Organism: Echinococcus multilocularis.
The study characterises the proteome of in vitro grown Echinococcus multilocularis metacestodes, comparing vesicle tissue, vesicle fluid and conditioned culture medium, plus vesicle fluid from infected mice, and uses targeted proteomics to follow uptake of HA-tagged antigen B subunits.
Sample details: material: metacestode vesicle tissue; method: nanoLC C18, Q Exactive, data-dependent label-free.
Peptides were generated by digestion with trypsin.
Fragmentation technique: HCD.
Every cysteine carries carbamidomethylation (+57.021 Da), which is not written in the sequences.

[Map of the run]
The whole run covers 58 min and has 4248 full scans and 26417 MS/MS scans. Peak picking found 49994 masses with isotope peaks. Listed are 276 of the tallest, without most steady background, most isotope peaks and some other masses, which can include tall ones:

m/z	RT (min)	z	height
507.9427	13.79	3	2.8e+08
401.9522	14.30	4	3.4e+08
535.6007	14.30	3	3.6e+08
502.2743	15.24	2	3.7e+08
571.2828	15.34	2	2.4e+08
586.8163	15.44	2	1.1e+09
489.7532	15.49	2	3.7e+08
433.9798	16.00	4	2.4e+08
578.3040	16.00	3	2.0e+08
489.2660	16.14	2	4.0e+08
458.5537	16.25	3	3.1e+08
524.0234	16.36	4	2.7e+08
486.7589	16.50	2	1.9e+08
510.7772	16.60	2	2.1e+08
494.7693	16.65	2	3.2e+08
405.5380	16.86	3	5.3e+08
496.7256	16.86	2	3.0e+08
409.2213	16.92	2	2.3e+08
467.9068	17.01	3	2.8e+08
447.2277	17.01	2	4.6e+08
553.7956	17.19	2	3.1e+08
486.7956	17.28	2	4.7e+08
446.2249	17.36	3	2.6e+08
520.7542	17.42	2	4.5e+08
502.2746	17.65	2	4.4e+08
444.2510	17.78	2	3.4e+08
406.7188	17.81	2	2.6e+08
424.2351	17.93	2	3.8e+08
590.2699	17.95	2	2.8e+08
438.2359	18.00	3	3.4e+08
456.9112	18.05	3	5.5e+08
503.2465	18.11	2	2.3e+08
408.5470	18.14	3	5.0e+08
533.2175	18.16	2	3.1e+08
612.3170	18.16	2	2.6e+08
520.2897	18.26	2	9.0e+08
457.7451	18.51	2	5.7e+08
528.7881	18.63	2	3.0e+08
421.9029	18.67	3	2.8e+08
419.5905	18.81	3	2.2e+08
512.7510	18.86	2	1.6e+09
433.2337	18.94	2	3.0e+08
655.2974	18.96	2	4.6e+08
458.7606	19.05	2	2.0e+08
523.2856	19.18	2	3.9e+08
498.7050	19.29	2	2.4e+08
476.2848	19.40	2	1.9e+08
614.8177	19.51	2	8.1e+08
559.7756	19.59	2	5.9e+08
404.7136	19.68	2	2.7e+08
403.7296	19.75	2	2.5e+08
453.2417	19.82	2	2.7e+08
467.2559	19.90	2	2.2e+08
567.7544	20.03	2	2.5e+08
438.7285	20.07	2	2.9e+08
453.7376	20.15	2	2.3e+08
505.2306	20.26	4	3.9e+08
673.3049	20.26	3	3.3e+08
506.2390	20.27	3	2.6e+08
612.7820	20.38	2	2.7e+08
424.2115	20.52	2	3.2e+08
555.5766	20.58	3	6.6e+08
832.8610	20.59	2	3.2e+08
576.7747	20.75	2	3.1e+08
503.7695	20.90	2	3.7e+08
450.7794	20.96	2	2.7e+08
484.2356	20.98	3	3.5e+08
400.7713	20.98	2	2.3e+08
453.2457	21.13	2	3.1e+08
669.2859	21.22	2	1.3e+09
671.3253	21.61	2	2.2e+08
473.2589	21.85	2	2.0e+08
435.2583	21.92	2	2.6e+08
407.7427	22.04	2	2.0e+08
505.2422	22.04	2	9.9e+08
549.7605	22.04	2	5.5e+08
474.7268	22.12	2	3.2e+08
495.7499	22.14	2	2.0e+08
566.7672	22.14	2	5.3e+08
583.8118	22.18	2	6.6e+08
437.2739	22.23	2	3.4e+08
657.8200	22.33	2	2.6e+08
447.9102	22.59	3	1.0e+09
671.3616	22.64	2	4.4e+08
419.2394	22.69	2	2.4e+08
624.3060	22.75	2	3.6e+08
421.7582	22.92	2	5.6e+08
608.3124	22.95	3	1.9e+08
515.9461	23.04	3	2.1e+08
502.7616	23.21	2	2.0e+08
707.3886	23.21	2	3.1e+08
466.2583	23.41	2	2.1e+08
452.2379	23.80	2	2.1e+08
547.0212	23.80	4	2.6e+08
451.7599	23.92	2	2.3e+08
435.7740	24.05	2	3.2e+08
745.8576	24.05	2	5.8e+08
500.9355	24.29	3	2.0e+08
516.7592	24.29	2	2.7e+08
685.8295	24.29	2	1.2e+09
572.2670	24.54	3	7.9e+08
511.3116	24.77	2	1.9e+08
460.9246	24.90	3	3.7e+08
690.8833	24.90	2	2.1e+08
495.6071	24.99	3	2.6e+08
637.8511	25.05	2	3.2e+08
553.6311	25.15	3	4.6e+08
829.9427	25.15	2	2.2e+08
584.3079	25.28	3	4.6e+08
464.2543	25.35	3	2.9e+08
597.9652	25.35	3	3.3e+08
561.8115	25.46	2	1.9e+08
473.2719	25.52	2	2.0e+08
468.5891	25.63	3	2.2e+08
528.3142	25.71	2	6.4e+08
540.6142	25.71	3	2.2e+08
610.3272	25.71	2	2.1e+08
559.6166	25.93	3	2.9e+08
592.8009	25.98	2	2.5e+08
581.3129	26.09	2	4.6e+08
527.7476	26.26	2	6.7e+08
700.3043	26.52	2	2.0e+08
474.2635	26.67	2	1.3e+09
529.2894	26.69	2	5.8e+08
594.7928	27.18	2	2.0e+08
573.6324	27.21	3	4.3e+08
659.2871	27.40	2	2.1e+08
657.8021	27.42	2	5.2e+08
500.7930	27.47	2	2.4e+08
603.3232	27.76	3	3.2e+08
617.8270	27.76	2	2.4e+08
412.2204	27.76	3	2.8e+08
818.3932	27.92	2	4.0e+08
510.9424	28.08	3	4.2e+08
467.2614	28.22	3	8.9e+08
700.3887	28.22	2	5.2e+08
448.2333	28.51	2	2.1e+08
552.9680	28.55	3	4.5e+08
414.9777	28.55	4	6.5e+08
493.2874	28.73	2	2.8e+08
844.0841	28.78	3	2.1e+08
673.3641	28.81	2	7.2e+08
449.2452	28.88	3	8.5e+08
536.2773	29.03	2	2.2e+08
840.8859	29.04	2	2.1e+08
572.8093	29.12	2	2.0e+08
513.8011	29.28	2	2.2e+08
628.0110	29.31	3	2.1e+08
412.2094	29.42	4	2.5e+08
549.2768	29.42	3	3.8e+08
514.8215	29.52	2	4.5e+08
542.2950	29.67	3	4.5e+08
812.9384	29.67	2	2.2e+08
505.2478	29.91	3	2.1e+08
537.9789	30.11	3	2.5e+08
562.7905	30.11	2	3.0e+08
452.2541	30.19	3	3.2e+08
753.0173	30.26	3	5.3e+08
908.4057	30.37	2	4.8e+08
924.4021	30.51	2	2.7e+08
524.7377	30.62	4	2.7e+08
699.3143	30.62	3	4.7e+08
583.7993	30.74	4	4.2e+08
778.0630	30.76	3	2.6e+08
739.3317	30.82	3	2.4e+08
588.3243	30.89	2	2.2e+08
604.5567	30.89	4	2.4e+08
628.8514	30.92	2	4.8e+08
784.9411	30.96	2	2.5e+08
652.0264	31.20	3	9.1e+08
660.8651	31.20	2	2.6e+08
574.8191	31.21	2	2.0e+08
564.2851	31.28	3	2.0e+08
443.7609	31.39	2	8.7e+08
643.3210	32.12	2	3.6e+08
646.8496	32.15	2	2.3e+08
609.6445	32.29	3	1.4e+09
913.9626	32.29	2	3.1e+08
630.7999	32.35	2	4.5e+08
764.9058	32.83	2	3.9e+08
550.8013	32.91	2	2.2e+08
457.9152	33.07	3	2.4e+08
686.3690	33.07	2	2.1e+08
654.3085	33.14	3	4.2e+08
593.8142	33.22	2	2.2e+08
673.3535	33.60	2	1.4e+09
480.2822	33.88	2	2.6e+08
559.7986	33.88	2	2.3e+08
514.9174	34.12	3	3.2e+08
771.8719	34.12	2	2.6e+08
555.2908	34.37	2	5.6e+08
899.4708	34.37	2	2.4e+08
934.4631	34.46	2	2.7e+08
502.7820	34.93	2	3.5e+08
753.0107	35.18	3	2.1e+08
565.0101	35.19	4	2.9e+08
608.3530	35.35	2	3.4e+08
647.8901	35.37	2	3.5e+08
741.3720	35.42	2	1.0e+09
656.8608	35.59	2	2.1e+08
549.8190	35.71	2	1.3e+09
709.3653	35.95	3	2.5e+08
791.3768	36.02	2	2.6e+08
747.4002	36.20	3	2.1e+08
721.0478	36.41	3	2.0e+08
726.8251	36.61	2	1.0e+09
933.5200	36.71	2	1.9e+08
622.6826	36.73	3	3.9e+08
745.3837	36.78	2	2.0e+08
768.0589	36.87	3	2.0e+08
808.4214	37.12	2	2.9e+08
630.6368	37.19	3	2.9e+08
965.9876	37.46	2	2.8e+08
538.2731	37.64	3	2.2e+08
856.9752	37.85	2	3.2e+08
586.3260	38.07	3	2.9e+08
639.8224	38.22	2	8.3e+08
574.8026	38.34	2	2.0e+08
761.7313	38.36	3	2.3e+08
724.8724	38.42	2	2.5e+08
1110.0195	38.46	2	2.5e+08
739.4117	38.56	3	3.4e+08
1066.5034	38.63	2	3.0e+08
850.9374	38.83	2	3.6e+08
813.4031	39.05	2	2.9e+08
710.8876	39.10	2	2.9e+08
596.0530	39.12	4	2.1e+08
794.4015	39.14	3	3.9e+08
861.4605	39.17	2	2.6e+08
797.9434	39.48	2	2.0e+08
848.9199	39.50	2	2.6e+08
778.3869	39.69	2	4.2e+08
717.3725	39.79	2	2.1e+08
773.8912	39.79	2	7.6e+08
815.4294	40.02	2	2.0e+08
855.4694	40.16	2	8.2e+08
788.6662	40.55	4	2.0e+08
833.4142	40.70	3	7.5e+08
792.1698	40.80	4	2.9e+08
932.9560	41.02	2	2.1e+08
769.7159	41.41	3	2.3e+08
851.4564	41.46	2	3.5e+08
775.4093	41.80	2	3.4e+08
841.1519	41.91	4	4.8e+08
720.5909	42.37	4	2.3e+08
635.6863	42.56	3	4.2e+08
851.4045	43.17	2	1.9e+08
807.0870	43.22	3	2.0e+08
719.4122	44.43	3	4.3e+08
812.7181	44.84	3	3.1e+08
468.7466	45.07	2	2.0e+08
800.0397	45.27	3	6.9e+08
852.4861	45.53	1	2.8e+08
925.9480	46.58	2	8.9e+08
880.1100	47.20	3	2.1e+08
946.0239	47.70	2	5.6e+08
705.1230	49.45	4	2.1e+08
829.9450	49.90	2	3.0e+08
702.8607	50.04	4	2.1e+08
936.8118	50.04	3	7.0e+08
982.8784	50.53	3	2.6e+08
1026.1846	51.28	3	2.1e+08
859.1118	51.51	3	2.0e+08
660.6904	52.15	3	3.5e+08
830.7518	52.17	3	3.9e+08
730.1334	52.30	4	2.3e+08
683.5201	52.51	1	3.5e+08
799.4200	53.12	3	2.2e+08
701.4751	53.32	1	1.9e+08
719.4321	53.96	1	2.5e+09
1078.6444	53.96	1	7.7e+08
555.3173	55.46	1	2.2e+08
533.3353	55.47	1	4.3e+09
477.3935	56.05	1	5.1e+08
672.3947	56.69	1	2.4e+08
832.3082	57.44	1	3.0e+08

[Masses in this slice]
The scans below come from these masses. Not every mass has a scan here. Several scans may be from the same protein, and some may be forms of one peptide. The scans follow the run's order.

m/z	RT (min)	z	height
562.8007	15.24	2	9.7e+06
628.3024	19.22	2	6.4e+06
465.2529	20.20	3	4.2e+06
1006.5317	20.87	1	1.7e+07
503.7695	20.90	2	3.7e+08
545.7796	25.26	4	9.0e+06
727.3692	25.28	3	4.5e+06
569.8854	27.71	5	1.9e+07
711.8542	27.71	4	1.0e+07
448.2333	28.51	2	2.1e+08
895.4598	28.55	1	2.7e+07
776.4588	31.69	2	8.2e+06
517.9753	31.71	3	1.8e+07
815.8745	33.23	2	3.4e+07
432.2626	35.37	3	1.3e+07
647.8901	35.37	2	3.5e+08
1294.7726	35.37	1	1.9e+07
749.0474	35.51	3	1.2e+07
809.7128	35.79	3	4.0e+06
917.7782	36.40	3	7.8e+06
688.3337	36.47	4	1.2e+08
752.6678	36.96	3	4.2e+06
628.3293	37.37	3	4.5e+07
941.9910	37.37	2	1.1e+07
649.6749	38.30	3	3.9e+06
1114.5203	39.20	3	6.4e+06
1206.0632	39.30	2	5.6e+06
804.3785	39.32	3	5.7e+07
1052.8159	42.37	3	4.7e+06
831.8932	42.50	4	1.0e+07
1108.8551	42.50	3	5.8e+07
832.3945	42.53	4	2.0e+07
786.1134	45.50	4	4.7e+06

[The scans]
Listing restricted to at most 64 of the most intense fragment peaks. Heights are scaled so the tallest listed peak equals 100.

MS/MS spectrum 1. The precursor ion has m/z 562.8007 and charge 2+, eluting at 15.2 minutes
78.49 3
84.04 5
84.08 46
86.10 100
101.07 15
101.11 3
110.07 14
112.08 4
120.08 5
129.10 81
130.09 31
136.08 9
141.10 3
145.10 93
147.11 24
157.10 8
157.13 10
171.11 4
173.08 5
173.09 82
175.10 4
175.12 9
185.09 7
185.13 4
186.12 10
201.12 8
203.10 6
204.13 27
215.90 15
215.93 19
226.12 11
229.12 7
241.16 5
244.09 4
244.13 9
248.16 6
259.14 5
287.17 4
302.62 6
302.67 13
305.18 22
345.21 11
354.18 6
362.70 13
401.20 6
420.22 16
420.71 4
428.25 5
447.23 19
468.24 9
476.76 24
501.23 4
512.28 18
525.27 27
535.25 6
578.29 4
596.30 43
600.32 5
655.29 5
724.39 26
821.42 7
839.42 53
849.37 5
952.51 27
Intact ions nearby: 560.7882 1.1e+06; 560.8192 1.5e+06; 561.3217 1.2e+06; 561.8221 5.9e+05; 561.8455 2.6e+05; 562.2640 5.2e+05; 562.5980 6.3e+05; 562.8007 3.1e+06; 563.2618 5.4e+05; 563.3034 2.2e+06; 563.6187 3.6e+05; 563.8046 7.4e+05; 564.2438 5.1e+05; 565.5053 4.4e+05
Potential peptides:
#1 TAIDKAGYTGK (99%)
Labelled peaks: 147.11 y1; 204.13 y2; 305.18 y3; 468.24 y4; 525.27 y5; 596.30 y6; 724.39 y7; 362.70 y7^2; 839.42 y8; 420.22 y8^2; 952.51 y9; 476.76 y9^2; 512.28 y10^2; 173.09 b2; 401.20 b4; 129.10 y1-18; 130.09 y1-17; 186.12 y2-18; 287.17 y3-18; 821.42 y8-18; 145.10 a2; 157.13 int(AI-28); 185.13 int(AI); 201.12 int(ID-28); 229.12 int(ID); 244.13 int(DK); 428.25 int(AIDK); 84.08 Imm-K-17; 86.10 Imm-L/I; 101.11 Imm-K; 136.08 Imm-Y

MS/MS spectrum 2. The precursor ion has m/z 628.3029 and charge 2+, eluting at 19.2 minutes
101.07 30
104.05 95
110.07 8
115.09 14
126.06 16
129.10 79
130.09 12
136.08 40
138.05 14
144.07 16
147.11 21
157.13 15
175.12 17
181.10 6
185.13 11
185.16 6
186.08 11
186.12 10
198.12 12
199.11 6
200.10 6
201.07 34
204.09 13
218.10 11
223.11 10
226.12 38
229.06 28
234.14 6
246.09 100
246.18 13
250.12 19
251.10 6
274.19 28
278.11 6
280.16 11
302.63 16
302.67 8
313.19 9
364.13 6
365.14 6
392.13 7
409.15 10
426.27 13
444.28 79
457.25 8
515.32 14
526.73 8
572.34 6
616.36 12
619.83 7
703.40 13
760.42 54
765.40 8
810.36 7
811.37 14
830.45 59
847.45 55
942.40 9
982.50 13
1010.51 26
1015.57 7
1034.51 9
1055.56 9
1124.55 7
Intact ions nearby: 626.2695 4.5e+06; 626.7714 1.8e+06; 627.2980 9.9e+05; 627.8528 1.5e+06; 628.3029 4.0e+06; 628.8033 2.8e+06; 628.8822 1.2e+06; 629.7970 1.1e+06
Potential peptides:
#1 MNYSGSTAPTVK (99%)
Labelled peaks: 147.11 y1; 246.18 y2; 444.28 y4; 515.32 y5; 616.36 y6; 703.40 y7; 760.42 y8; 847.45 y9; 1010.51 y10; 1124.55 y11; 246.09 b2; 409.15 b3; 129.10 y1-18; 130.09 y1-17; 426.27 y4-18; 229.06 b2-17; 392.13 b3-17; 218.10 a2; 181.10 int(PT-18); 199.11 int(PT); 223.11 int(YS-28); 250.12 int(NY-28); 251.10 int(YS); 278.11 int(NY); 104.05 Imm-M; 136.08 Imm-Y

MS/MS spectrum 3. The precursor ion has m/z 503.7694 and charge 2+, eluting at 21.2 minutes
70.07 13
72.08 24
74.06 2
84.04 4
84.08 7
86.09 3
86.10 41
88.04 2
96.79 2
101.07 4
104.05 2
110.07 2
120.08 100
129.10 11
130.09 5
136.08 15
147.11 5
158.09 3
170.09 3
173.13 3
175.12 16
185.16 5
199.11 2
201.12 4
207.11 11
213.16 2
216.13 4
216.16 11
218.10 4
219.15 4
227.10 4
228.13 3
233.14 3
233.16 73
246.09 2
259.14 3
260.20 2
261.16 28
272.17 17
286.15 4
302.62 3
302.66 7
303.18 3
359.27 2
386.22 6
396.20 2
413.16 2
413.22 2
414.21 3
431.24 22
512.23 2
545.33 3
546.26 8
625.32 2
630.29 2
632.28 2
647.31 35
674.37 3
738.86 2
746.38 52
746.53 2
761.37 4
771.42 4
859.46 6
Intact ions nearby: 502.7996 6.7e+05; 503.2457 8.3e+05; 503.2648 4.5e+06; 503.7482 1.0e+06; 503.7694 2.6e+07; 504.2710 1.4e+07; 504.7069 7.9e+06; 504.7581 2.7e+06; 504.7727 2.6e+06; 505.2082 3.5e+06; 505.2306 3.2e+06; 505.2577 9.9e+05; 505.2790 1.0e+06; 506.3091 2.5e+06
Potential peptides:
#1 FLVTDQQR (99%)
Labelled peaks: 175.12 y1; 303.18 y2; 431.24 y3; 546.26 y4; 647.31 y5; 746.38 y6; 859.46 y7; 261.16 b2; 158.09 y1-17; 413.22 y3-18; 414.21 y3-17; 233.16 a2; 173.13 int(VT-28); 185.16 int(LV-28); 201.12 int(VT); 213.16 int(LV); 72.08 Imm-V; 74.06 Imm-T; 84.04 Imm-Q-17; 86.10 Imm-L/I; 88.04 Imm-D; 101.07 Imm-Q; 120.08 Imm-F

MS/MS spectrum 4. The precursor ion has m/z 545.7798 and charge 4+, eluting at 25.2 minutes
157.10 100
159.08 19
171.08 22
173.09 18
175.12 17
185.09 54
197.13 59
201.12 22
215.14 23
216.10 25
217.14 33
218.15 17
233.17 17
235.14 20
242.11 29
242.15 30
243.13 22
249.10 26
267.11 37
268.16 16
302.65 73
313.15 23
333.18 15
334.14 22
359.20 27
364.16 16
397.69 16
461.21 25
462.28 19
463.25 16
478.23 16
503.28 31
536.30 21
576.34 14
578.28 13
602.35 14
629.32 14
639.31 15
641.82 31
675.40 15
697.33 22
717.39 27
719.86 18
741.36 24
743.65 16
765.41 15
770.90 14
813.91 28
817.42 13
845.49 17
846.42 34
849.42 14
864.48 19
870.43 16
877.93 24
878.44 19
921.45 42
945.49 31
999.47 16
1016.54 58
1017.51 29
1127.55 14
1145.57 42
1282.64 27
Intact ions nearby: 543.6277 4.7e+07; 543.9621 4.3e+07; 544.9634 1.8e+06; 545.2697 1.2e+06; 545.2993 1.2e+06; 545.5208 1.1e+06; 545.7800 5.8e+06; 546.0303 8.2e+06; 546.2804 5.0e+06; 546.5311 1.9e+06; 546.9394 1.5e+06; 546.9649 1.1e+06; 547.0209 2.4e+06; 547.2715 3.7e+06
Potential peptides:
#1 AAVPSGASTGVHEAVELRDADK (99%)
Labelled peaks: 333.18 y3; 302.65 y5^2; 717.39 y6; 359.20 y6^2; 846.42 y7; 945.49 y8; 1016.54 y9; 1145.57 y10; 1282.64 y11; 641.82 y11^2; 719.86 y13^2; 813.91 y15^2; 849.42 y16^2; 877.93 y17^2; 921.45 y18^2; 242.15 b3; 1017.51 b21^2; 1127.55 y10-18; 216.10 int(SGA); 242.11 int(PSG); 268.16 int(AVP); 313.15 int(PSGA)

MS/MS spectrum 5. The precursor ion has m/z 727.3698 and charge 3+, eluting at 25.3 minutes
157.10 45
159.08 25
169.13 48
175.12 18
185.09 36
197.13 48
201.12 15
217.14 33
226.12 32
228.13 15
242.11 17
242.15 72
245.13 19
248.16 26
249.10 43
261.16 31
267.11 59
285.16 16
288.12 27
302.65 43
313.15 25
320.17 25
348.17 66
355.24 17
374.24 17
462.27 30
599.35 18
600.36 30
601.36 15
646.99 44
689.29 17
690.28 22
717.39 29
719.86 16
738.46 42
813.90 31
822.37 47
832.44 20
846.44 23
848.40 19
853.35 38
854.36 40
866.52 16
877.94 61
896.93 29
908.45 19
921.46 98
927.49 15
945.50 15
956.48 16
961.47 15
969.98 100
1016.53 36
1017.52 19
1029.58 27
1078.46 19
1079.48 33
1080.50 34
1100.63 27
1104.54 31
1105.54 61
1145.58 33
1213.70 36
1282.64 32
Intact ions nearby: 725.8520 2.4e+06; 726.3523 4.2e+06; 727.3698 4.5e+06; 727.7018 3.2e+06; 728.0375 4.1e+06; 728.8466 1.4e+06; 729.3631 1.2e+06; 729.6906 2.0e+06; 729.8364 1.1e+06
The same neutral mass as scan 4, at another charge and at about the same time. Shared peaks include scan 4's y8, y9, y10, y11, y13^2, y15^2, y17^2 and y18^2.
Potential peptides:
#1 AAVPSGASTGVHEAVELRDADK (99%)
Labelled peaks: 717.39 y6; 846.44 y7; 945.50 y8; 1016.53 y9; 1145.58 y10; 1282.64 y11; 719.86 y13^2; 813.90 y15^2; 877.94 y17^2; 921.46 y18^2; 969.98 y19^2; 646.99 y19^3; 242.15 b3; 927.49 y8-18; 961.47 y19-17^2; 1017.52 b12-18; 242.11 int(PSG); 313.15 int(PSGA)
Probably mixed in: IQLAYQPQRPLK (2+), giving 355.24 b3; 738.46 y6; 866.52 y7; 1029.58 y8; 1100.63 y9; 1213.70 y10

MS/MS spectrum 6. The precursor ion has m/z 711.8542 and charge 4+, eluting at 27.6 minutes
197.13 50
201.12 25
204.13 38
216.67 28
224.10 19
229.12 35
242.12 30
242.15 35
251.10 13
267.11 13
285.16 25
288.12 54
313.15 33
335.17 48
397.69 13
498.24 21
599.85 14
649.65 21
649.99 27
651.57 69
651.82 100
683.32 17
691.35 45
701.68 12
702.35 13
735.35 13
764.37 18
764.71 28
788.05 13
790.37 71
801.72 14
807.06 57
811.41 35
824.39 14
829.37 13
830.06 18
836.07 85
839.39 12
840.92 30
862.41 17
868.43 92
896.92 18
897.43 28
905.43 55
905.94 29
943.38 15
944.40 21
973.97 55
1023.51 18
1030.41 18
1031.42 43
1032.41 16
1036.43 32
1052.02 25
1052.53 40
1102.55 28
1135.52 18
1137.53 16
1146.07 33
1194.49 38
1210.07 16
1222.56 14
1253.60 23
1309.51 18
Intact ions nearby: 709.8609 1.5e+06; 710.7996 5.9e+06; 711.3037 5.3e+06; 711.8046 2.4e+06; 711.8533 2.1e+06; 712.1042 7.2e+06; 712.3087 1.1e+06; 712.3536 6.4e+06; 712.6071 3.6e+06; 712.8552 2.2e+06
Relative to scan 4, the neutral mass is about 664.30 Da heavier. The peaks in common include that scan's b3. Moved by the same mass, divided by the ion's charge: scan 4's y6^2 to 691.35 (y12^2 here), y11^2 to 973.97 (y17^2 here), y13^2 to 1052.02 (y19^2 here), y15^2 to 1146.07 (y21^2 here), y17^2 to 1210.07 (y23^2 here).
Potential peptides:
#1 AAVPSGASTGVHEAVELRDADKNAYMGK (99%)
Labelled peaks: 204.13 y2; 335.17 y3; 498.24 y4; 683.32 y6; 811.41 y7; 691.35 y12^2; 840.92 y15^2; 905.43 y16^2; 973.97 y17^2; 649.65 y17^3; 1023.51 y18^2; 1052.02 y19^2; 701.68 y19^3; 1102.55 y20^2; 735.35 y20^3; 1146.07 y21^2; 764.37 y21^3; 788.05 y22^3; 1210.07 y23^2; 807.06 y23^3; 1253.60 y24^2; 836.07 y24^3; 868.43 y25^3; 651.57 y25^4; 242.15 b3; 397.69 y7-17^2; 896.92 y16-17^2; 1137.53 y21-17^2; 197.13 int(VP); 201.12 int(VE-28); 224.10 int(PSG-18); 229.12 int(VE); 242.12 int(PSG); 267.11 int(HE); 313.15 int(PSGA); 649.99 y17^3 13C; 651.82 y25^4 13C; 764.71 y21^3 13C; 897.43 y16-17^2 13C; 1052.53 y19^2 13C
Probably mixed in: SAEVMDPSADWSK (2+), giving 288.12 b3; 790.37 y7; 1036.43 y9; 1135.52 y10

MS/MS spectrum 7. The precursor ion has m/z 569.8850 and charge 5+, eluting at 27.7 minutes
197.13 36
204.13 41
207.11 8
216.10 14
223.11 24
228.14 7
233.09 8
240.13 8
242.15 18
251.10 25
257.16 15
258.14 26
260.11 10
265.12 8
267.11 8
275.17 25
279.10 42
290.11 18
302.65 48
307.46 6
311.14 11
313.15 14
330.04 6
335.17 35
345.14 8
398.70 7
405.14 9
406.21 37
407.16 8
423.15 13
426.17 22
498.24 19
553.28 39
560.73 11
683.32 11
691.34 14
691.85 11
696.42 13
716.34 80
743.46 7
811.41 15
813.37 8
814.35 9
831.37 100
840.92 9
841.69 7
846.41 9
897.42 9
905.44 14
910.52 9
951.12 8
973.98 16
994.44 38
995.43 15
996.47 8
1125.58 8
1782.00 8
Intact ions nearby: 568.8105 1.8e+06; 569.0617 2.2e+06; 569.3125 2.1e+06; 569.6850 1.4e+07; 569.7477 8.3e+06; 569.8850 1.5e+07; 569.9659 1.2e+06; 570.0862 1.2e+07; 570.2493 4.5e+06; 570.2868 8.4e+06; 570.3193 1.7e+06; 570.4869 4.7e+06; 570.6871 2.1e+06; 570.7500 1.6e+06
Potential peptides:
#1 AAVPSGASTGVHEAVELRDADKNAYMGK selected as M+1 (90%)
Labelled peaks: 204.13 y2; 335.17 y3; 498.24 y4; 683.32 y6; 811.41 y7; 406.21 y7^2; 691.34 y12^2; 840.92 y15^2; 905.44 y16^2; 973.98 y17^2; 242.15 b3; 216.10 int(SGA); 240.13 int(TGV-18); 258.14 int(TGV); 313.15 int(PSGA)

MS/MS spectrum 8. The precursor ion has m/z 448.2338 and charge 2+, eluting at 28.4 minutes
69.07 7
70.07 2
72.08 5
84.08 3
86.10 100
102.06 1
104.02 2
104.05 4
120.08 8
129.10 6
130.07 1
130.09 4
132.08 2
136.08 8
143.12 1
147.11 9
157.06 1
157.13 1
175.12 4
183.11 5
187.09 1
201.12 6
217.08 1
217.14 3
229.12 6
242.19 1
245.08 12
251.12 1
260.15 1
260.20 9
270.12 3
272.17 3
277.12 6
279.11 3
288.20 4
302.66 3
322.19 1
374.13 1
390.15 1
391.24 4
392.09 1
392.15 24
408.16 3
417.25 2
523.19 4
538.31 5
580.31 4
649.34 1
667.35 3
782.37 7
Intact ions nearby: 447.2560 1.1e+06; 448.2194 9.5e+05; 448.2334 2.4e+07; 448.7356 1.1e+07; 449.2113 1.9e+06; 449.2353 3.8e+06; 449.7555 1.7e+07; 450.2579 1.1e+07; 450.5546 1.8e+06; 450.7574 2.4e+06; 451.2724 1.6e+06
Potential peptides:
#1 IDEFMIK (99%)
Labelled peaks: 147.11 y1; 260.20 y2; 391.24 y3; 538.31 y4; 667.35 y5; 782.37 y6; 229.12 b2; 129.10 y1-18; 130.09 y1-17; 242.19 y2-18; 649.34 y5-18; 201.12 a2; 217.08 int(DE-28); 245.08 int(DE); 251.12 int(FM-28); 277.12 int(EF); 279.11 int(FM); 374.13 int(DEF-18); 390.15 int(EFM-18); 392.15 int(DEF); 408.16 int(EFM); 523.19 int(DEFM); 84.08 Imm-K-17; 86.10 Imm-L/I; 102.06 Imm-E; 104.05 Imm-M; 120.08 Imm-F

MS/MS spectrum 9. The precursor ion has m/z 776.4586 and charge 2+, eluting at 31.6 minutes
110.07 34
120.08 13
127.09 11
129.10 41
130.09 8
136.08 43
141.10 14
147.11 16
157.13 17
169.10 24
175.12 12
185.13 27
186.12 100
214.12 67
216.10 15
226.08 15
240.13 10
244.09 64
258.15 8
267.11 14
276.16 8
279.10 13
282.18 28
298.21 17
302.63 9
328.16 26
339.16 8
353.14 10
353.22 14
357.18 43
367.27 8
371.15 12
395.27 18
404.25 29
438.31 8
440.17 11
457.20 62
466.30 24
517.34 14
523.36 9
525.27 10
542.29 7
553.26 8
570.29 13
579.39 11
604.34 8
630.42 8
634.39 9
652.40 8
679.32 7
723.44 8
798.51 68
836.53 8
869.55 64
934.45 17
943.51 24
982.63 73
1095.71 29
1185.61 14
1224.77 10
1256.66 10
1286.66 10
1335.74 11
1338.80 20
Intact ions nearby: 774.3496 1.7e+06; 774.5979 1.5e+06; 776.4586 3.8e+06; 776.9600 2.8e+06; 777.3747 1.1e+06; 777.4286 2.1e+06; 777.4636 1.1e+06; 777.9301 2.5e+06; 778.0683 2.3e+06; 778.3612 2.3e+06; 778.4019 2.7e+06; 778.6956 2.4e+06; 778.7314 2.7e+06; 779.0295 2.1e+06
Potential peptides:
#1 NVNEIIAPALIKEK (99%)
Labelled peaks: 147.11 y1; 276.16 y2; 404.25 y3; 517.34 y4; 630.42 y5; 798.51 y7; 869.55 y8; 982.63 y9; 1095.71 y10; 1338.80 y12; 214.12 b2; 328.16 b3; 457.20 b4; 570.29 b5; 129.10 y1-18; 130.09 y1-17; 258.15 y2-18; 440.17 b4-17; 553.26 b5-17; 186.12 a2; 542.29 a5; 141.10 int(AP-28); 157.13 int(IA-28); 169.10 int(AP); 185.13 int(IA); 216.10 int(NE-28); 226.08 int(NE-18); 240.13 int(APA); 244.09 int(NE); 282.18 int(IAP); 298.21 int(IIA); 339.16 int(NEI-18); 353.22 int(IAPA); 357.18 int(NEI); 395.27 int(IIAP); 523.36 int(PALIK); 652.40 int(PALIKE)

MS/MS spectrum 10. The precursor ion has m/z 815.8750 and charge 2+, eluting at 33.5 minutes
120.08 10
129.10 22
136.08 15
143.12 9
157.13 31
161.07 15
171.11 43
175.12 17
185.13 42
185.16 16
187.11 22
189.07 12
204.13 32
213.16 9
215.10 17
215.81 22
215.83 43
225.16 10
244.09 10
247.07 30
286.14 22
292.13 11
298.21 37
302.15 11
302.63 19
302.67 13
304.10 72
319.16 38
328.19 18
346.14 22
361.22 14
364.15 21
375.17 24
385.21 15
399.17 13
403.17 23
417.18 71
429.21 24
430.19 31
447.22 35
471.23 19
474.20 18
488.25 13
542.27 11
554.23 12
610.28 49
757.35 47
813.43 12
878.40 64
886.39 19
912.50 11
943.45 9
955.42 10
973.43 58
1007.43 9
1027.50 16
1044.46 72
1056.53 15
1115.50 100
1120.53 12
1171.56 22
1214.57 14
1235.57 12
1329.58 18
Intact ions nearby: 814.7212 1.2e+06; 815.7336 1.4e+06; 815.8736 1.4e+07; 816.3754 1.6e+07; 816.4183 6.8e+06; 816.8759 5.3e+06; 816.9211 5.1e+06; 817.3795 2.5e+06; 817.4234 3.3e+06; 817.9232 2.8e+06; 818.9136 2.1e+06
Potential peptides:
#1 IGMDVAASEFYQDGK (99%)
Labelled peaks: 204.13 y2; 319.16 y3; 447.22 y4; 610.28 y5; 757.35 y6; 886.39 y7; 973.43 y8; 1044.46 y9; 1115.50 y10; 1214.57 y11; 1329.58 y12; 171.11 b2; 302.15 b3; 417.18 b4; 129.10 y1-18; 187.11 y2-17; 429.21 y4-18; 430.19 y4-17; 955.42 y8-18; 399.17 b4-18; 143.12 a2; 161.07 int(GM-28); 189.07 int(GM); 215.10 int(DV); 244.09 int(QD); 247.07 int(MD); 286.14 int(DVA); 292.13 int(YQ); 304.10 int(GMD); 346.14 int(MDV); 364.15 int(SEF); 403.17 int(GMDV); 120.08 Imm-F; 136.08 Imm-Y
Probably mixed in: AILVDLEPGTM(+15.99)DSVR (2+), giving 175.12 y1; 185.13 b2; 298.21 b3; 361.22 y3; 878.40 y8; 1120.53 y10

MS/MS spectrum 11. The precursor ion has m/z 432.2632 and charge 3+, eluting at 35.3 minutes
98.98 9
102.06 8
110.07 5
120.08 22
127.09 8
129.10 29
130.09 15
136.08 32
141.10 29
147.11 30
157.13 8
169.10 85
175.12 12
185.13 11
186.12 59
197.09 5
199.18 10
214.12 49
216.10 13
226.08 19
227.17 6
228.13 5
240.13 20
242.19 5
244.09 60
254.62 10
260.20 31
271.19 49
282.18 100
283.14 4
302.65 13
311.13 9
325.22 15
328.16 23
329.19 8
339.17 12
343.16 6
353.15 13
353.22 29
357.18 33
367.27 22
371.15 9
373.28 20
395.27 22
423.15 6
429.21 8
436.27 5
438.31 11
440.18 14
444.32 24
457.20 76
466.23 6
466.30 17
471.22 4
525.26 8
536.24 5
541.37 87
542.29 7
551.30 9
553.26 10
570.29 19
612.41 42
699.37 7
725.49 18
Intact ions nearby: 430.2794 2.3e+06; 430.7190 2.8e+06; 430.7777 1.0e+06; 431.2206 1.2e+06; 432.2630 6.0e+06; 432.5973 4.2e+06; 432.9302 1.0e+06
Compared with scan 9, the neutral mass is about 257.13 Da lighter. Shared peaks include scan 9's b2, b3, b4, b5 and y1. Shifted by that mass: that scan's y4 to 260.20 (y2 here), y5 to 373.28 (y3 here), y7 to 541.37 (y5 here), y8 to 612.41 (y6 here), y9 to 725.49 (y7 here).
Potential peptides:
#1 NVNEIIAPALIK (99%)
Labelled peaks: 147.11 y1; 260.20 y2; 373.28 y3; 444.32 y4; 541.37 y5; 271.19 y5^2; 612.41 y6; 725.49 y7; 214.12 b2; 328.16 b3; 457.20 b4; 570.29 b5; 129.10 y1-18; 130.09 y1-17; 242.19 y2-18; 197.09 b2-17; 311.13 b3-17; 440.18 b4-17; 553.26 b5-17; 186.12 a2; 429.21 a4; 542.29 a5; 141.10 int(AP-28); 157.13 int(IA-28); 169.10 int(AP); 185.13 int(IA); 199.18 int(II-28); 216.10 int(NE-28); 226.08 int(NE-18); 227.17 int(II); 240.13 int(APA); 244.09 int(NE); 282.18 int(IAP); 339.17 int(NEI-18); 343.16 int(VNE); 353.22 int(IAPA); 357.18 int(NEI); 395.27 int(IIAP); 102.06 Imm-E

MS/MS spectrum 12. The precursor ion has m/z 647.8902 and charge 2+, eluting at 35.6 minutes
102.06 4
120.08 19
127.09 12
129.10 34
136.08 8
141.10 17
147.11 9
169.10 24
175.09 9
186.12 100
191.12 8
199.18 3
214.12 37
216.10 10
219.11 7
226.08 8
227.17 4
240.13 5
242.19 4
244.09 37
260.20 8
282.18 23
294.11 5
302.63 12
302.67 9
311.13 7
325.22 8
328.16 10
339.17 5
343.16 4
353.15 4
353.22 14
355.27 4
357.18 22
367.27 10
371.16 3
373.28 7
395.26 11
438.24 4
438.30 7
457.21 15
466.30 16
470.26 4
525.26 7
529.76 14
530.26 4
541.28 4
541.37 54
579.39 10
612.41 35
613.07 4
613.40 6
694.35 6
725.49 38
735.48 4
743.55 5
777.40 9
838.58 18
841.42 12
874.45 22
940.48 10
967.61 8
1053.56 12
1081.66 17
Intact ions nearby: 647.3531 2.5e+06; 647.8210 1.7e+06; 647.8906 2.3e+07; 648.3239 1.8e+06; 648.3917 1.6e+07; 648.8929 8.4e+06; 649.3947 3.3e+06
The same neutral mass as scan 11, at another charge and at about the same time. The peaks in common include scan 11's b3, b4, y1, y2, y3, y5, y6 and y7.
Potential peptides:
#1 NVNEIIAPALIK (99%)
Labelled peaks: 147.11 y1; 260.20 y2; 373.28 y3; 541.37 y5; 612.41 y6; 725.49 y7; 838.58 y8; 967.61 y9; 1081.66 y10; 214.12 b2; 328.16 b3; 457.21 b4; 129.10 y1-18; 242.19 y2-18; 355.27 y3-18; 311.13 b3-17; 186.12 a2; 141.10 int(AP-28); 169.10 int(AP); 199.18 int(II-28); 216.10 int(NE-28); 226.08 int(NE-18); 227.17 int(II); 240.13 int(APA); 244.09 int(NE); 282.18 int(IAP); 339.17 int(NEI-18); 343.16 int(VNE); 353.22 int(IAPA); 357.18 int(NEI); 395.26 int(IIAP); 470.26 int(NEII); 102.06 Imm-E

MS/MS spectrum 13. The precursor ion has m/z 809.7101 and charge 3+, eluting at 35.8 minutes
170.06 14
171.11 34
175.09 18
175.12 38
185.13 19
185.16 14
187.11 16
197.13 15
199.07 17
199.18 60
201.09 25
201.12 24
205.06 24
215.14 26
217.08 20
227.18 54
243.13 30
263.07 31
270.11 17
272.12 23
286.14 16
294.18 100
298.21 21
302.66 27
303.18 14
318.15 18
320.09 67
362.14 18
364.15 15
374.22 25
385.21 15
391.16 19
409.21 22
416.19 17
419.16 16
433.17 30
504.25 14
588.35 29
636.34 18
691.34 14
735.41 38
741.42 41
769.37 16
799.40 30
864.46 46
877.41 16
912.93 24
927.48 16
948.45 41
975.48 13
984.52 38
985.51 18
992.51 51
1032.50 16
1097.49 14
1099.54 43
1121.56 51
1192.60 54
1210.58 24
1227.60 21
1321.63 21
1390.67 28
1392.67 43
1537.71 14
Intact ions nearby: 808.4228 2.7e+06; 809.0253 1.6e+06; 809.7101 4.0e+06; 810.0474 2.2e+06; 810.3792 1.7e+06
Potential peptides:
#1 IGM(+15.99)DVAASEFYQDGKYNLDFK (99%)
Labelled peaks: 294.18 y2; 409.21 y3; 636.34 y5; 799.40 y6; 927.48 y7; 984.52 y8; 1099.54 y9; 1227.60 y10; 1390.67 y11; 1537.71 y12; 769.37 y12^2; 877.41 y14^2; 912.93 y15^2; 948.45 y16^2; 171.11 b2; 318.15 b3; 433.17 b4; 1210.58 y10-17; 286.14 int(DVA); 320.09 int(GM(+15.99)D); 362.14 int(M(+15.99)DV); 364.15 int(SEF); 419.16 int(GM(+15.99)DV)

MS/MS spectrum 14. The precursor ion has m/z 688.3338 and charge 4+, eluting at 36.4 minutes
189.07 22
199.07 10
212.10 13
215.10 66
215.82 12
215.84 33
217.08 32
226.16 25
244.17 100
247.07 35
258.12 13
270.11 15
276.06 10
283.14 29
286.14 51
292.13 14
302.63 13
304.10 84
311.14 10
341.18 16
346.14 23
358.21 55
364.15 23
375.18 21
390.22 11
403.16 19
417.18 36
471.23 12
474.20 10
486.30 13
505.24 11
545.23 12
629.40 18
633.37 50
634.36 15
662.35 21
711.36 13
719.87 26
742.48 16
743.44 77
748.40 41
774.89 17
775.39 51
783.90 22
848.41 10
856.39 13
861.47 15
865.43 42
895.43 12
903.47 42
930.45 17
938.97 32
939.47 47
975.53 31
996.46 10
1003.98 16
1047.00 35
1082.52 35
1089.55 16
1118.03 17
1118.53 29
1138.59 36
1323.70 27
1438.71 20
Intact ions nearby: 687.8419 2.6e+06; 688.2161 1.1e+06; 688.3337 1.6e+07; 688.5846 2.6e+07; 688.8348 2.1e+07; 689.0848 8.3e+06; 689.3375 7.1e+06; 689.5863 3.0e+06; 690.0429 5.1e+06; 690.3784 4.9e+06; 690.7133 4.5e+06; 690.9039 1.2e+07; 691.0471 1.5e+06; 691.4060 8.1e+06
Compared with scan 10, the neutral mass is about 1119.57 Da heavier. The peaks in common include scan 10's b4. Moved by the same mass: that scan's y2 to 1323.70 (y11 here), y3 to 1438.71 (y12 here).
Potential peptides:
#1 IGMDVAASEFYQDGKYNLDFKNPK (99%)
Labelled peaks: 244.17 y2; 358.21 y3; 486.30 y4; 633.37 y5; 748.40 y6; 861.47 y7; 975.53 y8; 1138.59 y9; 1323.70 y11; 662.35 y11^2; 1438.71 y12; 719.87 y12^2; 783.90 y13^2; 865.43 y14^2; 938.97 y15^2; 1047.00 y17^2; 1082.52 y18^2; 1118.03 y19^2; 417.18 b4; 226.16 y2-18; 341.18 y3-17; 711.36 y12-17^2; 774.89 y13-18^2; 775.39 y13-17^2; 930.45 y15-17^2; 856.39 b9-18; 189.07 int(GM); 199.07 int(SE-18); 212.10 int(NP); 215.10 int(DV); 217.08 int(SE); 247.07 int(MD); 283.14 int(FY-28); 286.14 int(DVA); 292.13 int(YQ); 304.10 int(GMD); 311.14 int(FY); 346.14 int(MDV); 364.15 int(SEF); 403.16 int(GMDV); 505.24 int(DFKN); 939.47 y15^2 13C; 1118.53 y19^2 13C

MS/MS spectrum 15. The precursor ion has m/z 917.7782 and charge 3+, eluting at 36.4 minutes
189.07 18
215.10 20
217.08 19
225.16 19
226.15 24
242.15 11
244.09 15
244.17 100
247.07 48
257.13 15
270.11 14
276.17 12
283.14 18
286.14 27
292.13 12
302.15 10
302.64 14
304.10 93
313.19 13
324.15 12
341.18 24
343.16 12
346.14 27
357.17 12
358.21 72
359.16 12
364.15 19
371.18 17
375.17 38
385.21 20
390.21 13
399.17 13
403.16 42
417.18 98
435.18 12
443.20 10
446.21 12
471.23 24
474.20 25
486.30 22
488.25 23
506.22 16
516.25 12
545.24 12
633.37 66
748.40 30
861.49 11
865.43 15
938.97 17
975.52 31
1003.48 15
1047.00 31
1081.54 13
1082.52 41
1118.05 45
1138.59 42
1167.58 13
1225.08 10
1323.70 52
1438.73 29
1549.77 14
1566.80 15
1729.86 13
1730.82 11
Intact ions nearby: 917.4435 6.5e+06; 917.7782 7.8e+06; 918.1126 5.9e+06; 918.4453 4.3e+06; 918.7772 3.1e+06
Potential peptides:
#1 IGMDVAASEFYQDGKYNLDFKNPK selected as M+1 (99%)
Labelled peaks: 244.17 y2; 358.21 y3; 486.30 y4; 633.37 y5; 748.40 y6; 861.49 y7; 975.52 y8; 1138.59 y9; 1323.70 y11; 1438.73 y12; 1566.80 y13; 1729.86 y14; 865.43 y14^2; 938.97 y15^2; 1003.48 y16^2; 1047.00 y17^2; 1082.52 y18^2; 1118.05 y19^2; 1167.58 y20^2; 1225.08 y21^2; 302.15 b3; 417.18 b4; 516.25 b5; 226.15 y2-18; 341.18 y3-17; 1549.77 y13-17; 399.17 b4-18; 488.25 a5; 189.07 int(GM); 215.10 int(DV); 217.08 int(SE); 242.15 int(VAA); 244.09 int(QD); 247.07 int(MD); 276.17 int(FK); 286.14 int(DVA); 292.13 int(YQ); 304.10 int(GMD); 343.16 int(NLD); 346.14 int(MDV); 357.17 int(DVAA); 359.16 int(AASE); 364.15 int(SEF); 390.21 int(FKN); 403.16 int(GMDV); 435.18 int(ASEF); 506.22 int(YNLD)

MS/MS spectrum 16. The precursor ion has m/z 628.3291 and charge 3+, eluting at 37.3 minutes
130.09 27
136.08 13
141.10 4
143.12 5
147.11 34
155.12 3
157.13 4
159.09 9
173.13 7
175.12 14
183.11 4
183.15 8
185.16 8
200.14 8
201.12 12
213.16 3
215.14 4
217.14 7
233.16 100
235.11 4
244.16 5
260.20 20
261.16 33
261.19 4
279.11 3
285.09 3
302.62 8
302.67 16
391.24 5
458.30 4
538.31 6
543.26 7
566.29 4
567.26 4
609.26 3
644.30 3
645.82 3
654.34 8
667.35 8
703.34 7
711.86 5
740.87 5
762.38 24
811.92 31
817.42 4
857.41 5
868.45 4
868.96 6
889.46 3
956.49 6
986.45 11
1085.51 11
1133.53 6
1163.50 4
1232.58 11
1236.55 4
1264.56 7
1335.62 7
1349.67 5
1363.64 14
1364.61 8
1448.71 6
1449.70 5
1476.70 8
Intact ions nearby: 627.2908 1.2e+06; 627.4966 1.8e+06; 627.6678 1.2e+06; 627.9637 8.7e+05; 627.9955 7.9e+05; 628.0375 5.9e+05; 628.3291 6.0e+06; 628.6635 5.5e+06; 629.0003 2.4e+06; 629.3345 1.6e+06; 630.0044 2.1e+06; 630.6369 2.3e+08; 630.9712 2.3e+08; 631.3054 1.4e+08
Compared with scan 8, the neutral mass is about 987.51 Da heavier. Recurring here: scan 8's y1, y2, y3, y4 and y5.
Potential peptides:
#1 FLVTDQQRIDEFMIK (99%)
Labelled peaks: 147.11 y1; 260.20 y2; 391.24 y3; 538.31 y4; 667.35 y5; 654.34 y10^2; 711.86 y11^2; 762.38 y12^2; 811.92 y13^2; 868.45 y14^2; 261.16 b2; 130.09 y1-17; 645.82 y10-17^2; 703.34 y11-17^2; 233.16 a2; 173.13 int(VT-28); 183.11 int(VT-18); 185.16 int(LV-28); 201.12 int(VT); 213.16 int(LV); 279.11 int(FM); 868.96 y14^2 13C

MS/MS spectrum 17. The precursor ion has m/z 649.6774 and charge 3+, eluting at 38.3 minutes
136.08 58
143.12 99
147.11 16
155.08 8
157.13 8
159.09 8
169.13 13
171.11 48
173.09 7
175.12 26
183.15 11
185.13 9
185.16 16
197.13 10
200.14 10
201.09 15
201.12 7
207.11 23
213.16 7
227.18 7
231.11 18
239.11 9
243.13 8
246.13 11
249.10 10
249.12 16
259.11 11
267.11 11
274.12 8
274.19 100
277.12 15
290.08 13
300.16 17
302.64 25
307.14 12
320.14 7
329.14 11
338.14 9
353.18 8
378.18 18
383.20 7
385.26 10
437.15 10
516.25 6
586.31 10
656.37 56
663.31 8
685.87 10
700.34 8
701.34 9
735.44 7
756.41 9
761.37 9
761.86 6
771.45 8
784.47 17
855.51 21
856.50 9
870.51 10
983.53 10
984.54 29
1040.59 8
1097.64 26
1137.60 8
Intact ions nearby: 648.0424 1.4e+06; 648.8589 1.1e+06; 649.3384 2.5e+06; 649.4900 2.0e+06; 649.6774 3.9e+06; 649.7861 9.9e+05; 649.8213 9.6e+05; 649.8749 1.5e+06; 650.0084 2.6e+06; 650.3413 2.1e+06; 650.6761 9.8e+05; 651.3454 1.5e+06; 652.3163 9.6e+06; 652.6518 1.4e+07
Potential peptides:
#1 AVEFECILEAKPIGDVR selected as M+1 (99%)
Labelled peaks: 175.12 y1; 274.19 y2; 656.37 y6; 784.47 y7; 855.51 y8; 984.54 y9; 1097.64 y10; 685.87 y12^2; 171.11 b2; 300.16 b3; 143.12 a2; 173.09 int(EA-28); 200.14 int(AK); 201.09 int(EA); 227.18 int(IL); 243.13 int(LE); 246.13 int(CI-28); 249.12 int(EF-28); 259.11 int(EF-18); 274.12 int(CI); 277.12 int(EF); 290.08 int(EC); 437.15 int(FEC); 516.25 int(ECIL)

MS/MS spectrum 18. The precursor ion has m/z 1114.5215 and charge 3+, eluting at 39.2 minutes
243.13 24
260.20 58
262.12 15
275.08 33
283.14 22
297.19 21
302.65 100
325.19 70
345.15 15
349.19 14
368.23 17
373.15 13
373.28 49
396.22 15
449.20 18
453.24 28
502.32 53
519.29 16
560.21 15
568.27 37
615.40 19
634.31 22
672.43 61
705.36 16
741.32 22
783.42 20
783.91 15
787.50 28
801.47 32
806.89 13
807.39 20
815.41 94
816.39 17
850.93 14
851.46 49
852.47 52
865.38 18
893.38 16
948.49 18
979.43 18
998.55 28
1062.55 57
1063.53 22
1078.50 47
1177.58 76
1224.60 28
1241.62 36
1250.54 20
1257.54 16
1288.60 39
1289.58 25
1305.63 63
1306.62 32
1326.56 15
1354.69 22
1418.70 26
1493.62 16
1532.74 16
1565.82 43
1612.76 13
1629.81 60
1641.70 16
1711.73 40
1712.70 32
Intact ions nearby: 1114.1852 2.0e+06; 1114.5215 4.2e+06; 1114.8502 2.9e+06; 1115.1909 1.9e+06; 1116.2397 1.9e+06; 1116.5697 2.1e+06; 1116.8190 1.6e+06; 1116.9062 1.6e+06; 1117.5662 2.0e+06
Potential peptides:
#1 GKYGLDACNVGDEGGFAPNIQDNM(+15.99)EGLELLK selected as M+1 (99%)
Labelled peaks: 260.20 y2; 373.28 y3; 502.32 y4; 615.40 y5; 672.43 y6; 801.47 y7; 948.49 y8; 1062.55 y9; 1177.58 y10; 1305.63 y11; 1418.70 y12; 1532.74 y13; 1629.81 y14; 815.41 y14^2; 850.93 y15^2; 349.19 b3; 519.29 b5; 634.31 b6; 705.36 b7; 865.38 b8; 979.43 b9; 1078.50 b10; 568.27 b11^2; 1250.54 b12; 1493.62 b15; 1711.73 b17; 998.55 y9-64; 1288.60 y11-17; 1612.76 y14-17; 806.89 y14-17^2; 1326.56 b25-17^2; 243.13 int(LE); 262.12 int(GGF); 275.08 int(CN); 283.14 int(APN); 325.19 int(PNI); 396.22 int(APNI); 449.20 int(YGLD); 453.24 int(PNIQ); 807.39 y14-17^2 13C

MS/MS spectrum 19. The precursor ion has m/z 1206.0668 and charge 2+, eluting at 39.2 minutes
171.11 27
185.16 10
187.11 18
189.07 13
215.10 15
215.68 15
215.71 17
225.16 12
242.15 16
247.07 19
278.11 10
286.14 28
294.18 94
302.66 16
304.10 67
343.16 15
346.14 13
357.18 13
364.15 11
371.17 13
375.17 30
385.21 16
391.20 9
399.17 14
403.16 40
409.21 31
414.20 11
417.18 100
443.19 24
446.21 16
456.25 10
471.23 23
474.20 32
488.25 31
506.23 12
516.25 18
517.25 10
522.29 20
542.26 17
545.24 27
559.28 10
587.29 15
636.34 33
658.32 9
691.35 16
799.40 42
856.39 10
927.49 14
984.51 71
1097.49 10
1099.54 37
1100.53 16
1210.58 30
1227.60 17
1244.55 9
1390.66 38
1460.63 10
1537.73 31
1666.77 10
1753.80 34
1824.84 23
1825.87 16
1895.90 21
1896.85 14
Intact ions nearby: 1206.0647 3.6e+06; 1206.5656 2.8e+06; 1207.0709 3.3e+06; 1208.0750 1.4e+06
Relative to scan 13, the neutral mass is about 15.99 Da lighter. The peaks in common include that scan's y5, y6, y7, y8, y9, y10, y11 and y12. Shifted by that mass: that scan's b4 to 417.18.
Potential peptides:
#1 IGMDVAASEFYQDGKYNLDFK (99%)
Labelled peaks: 294.18 y2; 409.21 y3; 522.29 y4; 636.34 y5; 799.40 y6; 927.49 y7; 984.51 y8; 1099.54 y9; 1227.60 y10; 1390.66 y11; 1537.73 y12; 1666.77 y13; 1753.80 y14; 1824.84 y15; 1895.90 y16; 171.11 b2; 417.18 b4; 516.25 b5; 587.29 b6; 658.32 b7; 391.20 y3-18; 1210.58 y10-17; 399.17 b4-18; 856.39 b9-18; 187.11 int(DV-28); 189.07 int(GM); 215.10 int(DV); 242.15 int(VAA); 247.07 int(MD); 278.11 int(YN); 286.14 int(DVA); 304.10 int(GMD); 343.16 int(NLD); 346.14 int(MDV); 357.18 int(DVAA); 364.15 int(SEF); 403.16 int(GMDV); 506.23 int(YNLD)

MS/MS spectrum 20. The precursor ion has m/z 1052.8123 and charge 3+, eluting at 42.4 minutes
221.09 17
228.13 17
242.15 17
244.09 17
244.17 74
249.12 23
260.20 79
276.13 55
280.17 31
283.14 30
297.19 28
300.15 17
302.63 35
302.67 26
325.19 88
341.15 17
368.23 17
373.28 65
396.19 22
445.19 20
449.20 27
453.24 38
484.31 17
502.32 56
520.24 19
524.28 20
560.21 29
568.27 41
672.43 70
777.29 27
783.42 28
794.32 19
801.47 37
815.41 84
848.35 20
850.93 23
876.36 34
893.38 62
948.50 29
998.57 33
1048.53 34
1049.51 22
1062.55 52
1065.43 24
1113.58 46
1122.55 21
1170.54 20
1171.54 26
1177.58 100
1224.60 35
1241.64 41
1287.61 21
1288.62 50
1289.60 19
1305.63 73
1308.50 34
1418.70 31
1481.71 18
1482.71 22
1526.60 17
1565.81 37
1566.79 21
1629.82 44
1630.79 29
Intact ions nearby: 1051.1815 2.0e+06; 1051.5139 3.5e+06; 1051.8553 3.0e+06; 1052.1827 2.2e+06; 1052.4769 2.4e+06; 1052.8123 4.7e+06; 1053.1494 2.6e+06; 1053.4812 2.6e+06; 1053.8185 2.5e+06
Potential peptides:
#1 YGLDACNVGDEGGFAPNIQDNM(+15.99)EGLELLK selected as M+1 (99%)
Labelled peaks: 260.20 y2; 373.28 y3; 502.32 y4; 672.43 y6; 801.47 y7; 948.50 y8; 1062.55 y9; 1177.58 y10; 1305.63 y11; 1418.70 y12; 1629.82 y14; 815.41 y14^2; 850.93 y15^2; 221.09 b2; 449.20 b4; 520.24 b5; 794.32 b7; 893.38 b8; 1065.43 b10; 1308.50 b13; 1526.60 b15; 484.31 y4-18; 1113.58 y10-64; 1241.64 y11-64; 1287.61 y11-18; 1288.62 y11-17; 1565.81 y14-64; 777.29 b7-17; 876.36 b8-17; 228.13 int(NI); 242.15 int(IQ); 244.09 int(QD); 276.13 int(GFA); 283.14 int(APN); 300.15 int(LDA); 325.19 int(PNI); 445.19 int(ACNV); 453.24 int(PNIQ); 568.27 int(PNIQD)

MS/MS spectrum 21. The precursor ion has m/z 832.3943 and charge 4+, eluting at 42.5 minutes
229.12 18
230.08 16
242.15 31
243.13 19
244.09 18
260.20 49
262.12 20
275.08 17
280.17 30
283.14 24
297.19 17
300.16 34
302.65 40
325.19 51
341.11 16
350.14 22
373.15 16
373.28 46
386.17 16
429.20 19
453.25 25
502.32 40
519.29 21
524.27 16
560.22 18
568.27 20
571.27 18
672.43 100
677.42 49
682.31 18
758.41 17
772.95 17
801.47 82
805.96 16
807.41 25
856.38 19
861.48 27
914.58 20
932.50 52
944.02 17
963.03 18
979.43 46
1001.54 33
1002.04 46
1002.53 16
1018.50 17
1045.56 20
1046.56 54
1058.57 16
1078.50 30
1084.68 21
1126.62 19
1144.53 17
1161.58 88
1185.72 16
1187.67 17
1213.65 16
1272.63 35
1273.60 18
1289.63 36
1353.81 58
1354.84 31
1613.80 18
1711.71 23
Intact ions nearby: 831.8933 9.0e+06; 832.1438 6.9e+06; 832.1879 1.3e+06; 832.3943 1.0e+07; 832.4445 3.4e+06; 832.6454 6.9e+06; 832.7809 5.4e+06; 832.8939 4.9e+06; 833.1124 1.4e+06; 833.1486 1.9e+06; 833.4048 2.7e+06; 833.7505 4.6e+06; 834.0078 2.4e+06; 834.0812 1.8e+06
Potential peptides:
#1 GKYGLDACNVGDEGGFAPNIQDNMEGLELLK selected as M+2 (90%)
Labelled peaks: 260.20 y2; 373.28 y3; 502.32 y4; 672.43 y6; 801.47 y7; 932.50 y8; 1046.56 y9; 1161.58 y10; 1289.63 y11; 807.41 y14^2; 519.29 b5; 979.43 b9; 1078.50 b10; 568.27 b11^2; 856.38 b17^2; 229.12 int(LD); 230.08 int(DN); 242.15 int(IQ); 243.13 int(LE); 244.09 int(QD); 262.12 int(GGF); 275.08 int(CN); 283.14 int(APN); 300.16 int(LDA); 325.19 int(PNI); 386.17 int(NVGD); 429.20 int(EGLE); 453.25 int(PNIQ); 682.31 int(PNIQDN)

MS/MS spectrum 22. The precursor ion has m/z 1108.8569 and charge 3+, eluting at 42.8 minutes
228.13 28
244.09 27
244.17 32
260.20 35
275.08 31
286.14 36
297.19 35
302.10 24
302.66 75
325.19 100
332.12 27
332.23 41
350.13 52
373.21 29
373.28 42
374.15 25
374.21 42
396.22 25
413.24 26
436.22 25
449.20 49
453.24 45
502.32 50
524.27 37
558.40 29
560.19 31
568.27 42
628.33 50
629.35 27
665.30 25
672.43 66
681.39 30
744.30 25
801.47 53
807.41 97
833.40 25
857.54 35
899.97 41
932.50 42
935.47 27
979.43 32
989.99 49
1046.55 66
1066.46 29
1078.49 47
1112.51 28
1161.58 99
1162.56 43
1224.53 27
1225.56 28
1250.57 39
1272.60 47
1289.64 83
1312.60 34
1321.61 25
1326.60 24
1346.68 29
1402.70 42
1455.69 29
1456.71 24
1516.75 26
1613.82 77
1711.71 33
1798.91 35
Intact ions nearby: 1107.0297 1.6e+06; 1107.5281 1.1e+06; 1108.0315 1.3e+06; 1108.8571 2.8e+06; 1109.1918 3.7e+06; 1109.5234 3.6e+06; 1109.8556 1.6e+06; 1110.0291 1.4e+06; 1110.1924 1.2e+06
Potential peptides:
#1 GKYGLDACNVGDEGGFAPNIQDNMEGLELLK (99%)
Labelled peaks: 260.20 y2; 373.28 y3; 502.32 y4; 672.43 y6; 801.47 y7; 932.50 y8; 1046.55 y9; 1161.58 y10; 1289.64 y11; 1402.70 y12; 1516.75 y13; 1613.82 y14; 807.41 y14^2; 979.43 b9; 1078.49 b10; 568.27 b11^2; 1250.57 b12; 1711.71 b17; 1272.60 y11-17; 244.09 int(EGG); 286.14 int(GLD); 302.10 int(GDE); 325.19 int(PNI); 374.15 int(CNV); 396.22 int(APNI); 413.24 int(GLEL); 449.20 int(YGLD); 453.24 int(PNIQ)

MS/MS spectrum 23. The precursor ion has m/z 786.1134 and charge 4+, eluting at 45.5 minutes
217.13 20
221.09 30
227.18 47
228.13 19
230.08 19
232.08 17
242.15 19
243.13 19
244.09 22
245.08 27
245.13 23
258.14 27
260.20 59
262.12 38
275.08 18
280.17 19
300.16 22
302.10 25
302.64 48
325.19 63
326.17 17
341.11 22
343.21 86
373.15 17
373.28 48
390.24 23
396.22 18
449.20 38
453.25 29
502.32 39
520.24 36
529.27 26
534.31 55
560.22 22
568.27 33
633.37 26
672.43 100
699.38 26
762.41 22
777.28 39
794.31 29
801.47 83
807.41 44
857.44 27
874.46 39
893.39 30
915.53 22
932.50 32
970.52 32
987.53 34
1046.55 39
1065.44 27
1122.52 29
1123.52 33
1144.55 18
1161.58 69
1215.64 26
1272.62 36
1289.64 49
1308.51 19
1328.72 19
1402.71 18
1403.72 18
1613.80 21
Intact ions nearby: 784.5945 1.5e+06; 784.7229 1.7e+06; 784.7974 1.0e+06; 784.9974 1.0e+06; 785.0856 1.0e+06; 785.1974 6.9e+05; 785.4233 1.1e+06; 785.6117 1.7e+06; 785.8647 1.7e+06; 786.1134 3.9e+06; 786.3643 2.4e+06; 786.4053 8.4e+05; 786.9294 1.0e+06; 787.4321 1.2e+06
Potential peptides:
#1 YGLDACNVGDEGGFAPNIQDNMEGLELLK selected as M+2 (98%)
Labelled peaks: 260.20 y2; 373.28 y3; 502.32 y4; 672.43 y6; 801.47 y7; 932.50 y8; 1046.55 y9; 1161.58 y10; 1289.64 y11; 1402.71 y12; 1613.80 y14; 807.41 y14^2; 221.09 b2; 449.20 b4; 520.24 b5; 794.31 b7; 893.39 b8; 1065.44 b10; 1308.51 b13; 1144.55 y10-17; 1272.62 y11-17; 777.28 b7-17; 227.18 int(LL); 228.13 int(NI); 230.08 int(DN); 232.08 int(AC); 242.15 int(IQ); 243.13 int(LE); 244.09 int(QD); 245.08 int(DE); 262.12 int(GGF); 275.08 int(CN); 300.16 int(LDA); 302.10 int(GDE); 325.19 int(PNI); 396.22 int(APNI); 453.25 int(PNIQ); 568.27 int(PNIQD); 1403.72 y12 13C

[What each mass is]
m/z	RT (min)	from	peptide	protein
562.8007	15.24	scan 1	TAIDKAGYTGK	Enolase (A0A068Y6F2)
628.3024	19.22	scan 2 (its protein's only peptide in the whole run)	MNYSGSTAPTVK	Titin (A0A068YHM8) (rests on one peptide)
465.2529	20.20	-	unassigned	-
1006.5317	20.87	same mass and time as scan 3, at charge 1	FLVTDQQR	Enolase (A0A068Y6F2)
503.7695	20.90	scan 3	FLVTDQQR	Enolase (A0A068Y6F2)
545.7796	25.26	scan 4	AAVPSGASTGVHEAVELRDADK	Enolase (A0A068Y6F2)
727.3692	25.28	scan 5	AAVPSGASTGVHEAVELRDADK	Enolase (A0A068Y6F2)
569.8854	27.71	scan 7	AAVPSGASTGVHEAVELRDADKNAYMGK selected as M+1	Enolase (A0A068Y6F2)
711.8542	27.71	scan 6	AAVPSGASTGVHEAVELRDADKNAYMGK	Enolase (A0A068Y6F2)
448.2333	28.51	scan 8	IDEFMIK	Enolase (A0A068Y6F2)
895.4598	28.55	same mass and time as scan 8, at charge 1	IDEFMIK	Enolase (A0A068Y6F2)
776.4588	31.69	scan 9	NVNEIIAPALIKEK	Enolase (A0A068Y6F2)
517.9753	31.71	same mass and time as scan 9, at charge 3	NVNEIIAPALIKEK	Enolase (A0A068Y6F2)
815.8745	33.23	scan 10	IGMDVAASEFYQDGK	Enolase (A0A068Y6F2)
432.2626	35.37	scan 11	NVNEIIAPALIK	Enolase (A0A068Y6F2)
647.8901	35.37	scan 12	NVNEIIAPALIK	Enolase (A0A068Y6F2)
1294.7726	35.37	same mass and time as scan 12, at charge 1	NVNEIIAPALIK	Enolase (A0A068Y6F2)
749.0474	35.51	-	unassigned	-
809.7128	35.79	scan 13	IGM(+15.99)DVAASEFYQDGKYNLDFK	Enolase (A0A068Y6F2)
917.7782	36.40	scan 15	IGMDVAASEFYQDGKYNLDFKNPK selected as M+1	Enolase (A0A068Y6F2)
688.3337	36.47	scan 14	IGMDVAASEFYQDGKYNLDFKNPK	Enolase (A0A068Y6F2)
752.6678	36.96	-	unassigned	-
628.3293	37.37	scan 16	FLVTDQQRIDEFMIK	Enolase (A0A068Y6F2)
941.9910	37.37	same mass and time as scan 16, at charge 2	FLVTDQQRIDEFMIK	Enolase (A0A068Y6F2)
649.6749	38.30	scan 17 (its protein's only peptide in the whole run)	AVEFECILEAKPIGDVR selected as M+1	Titin (A0A068YHM8) (rests on one peptide)
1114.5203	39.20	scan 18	GKYGLDACNVGDEGGFAPNIQDNM(+15.99)EGLELLK selected as M+1	Enolase (A0A068Y6F2)
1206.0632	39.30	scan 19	IGMDVAASEFYQDGKYNLDFK	Enolase (A0A068Y6F2)
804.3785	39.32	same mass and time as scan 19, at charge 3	IGMDVAASEFYQDGKYNLDFK	Enolase (A0A068Y6F2)
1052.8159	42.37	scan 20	YGLDACNVGDEGGFAPNIQDNM(+15.99)EGLELLK selected as M+1	Enolase (A0A068Y6F2)
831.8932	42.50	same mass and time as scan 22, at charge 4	GKYGLDACNVGDEGGFAPNIQDNMEGLELLK	Enolase (A0A068Y6F2)
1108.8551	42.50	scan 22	GKYGLDACNVGDEGGFAPNIQDNMEGLELLK	Enolase (A0A068Y6F2)
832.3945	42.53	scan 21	GKYGLDACNVGDEGGFAPNIQDNMEGLELLK selected as M+2	Enolase (A0A068Y6F2)
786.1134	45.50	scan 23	YGLDACNVGDEGGFAPNIQDNMEGLELLK selected as M+2	Enolase (A0A068Y6F2)

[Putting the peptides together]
- Scans 1, 3, 4, 5, 6, 7, 8, 9, 10, 11, 12, 13, 14, 15, 16, 18, 19, 20, 21, 22 and 23: 13 peptides of Enolase (EmuJ_000514200, A0A068Y6F2). These scans cover residues 33-60, 68-96, 198-239 and 242-265 of its 433 residues.
- Scans 2 and 17: 2 peptides of Titin (A0A068YHM8). These scans cover residues 23-39 and 428-439 of its 532 residues.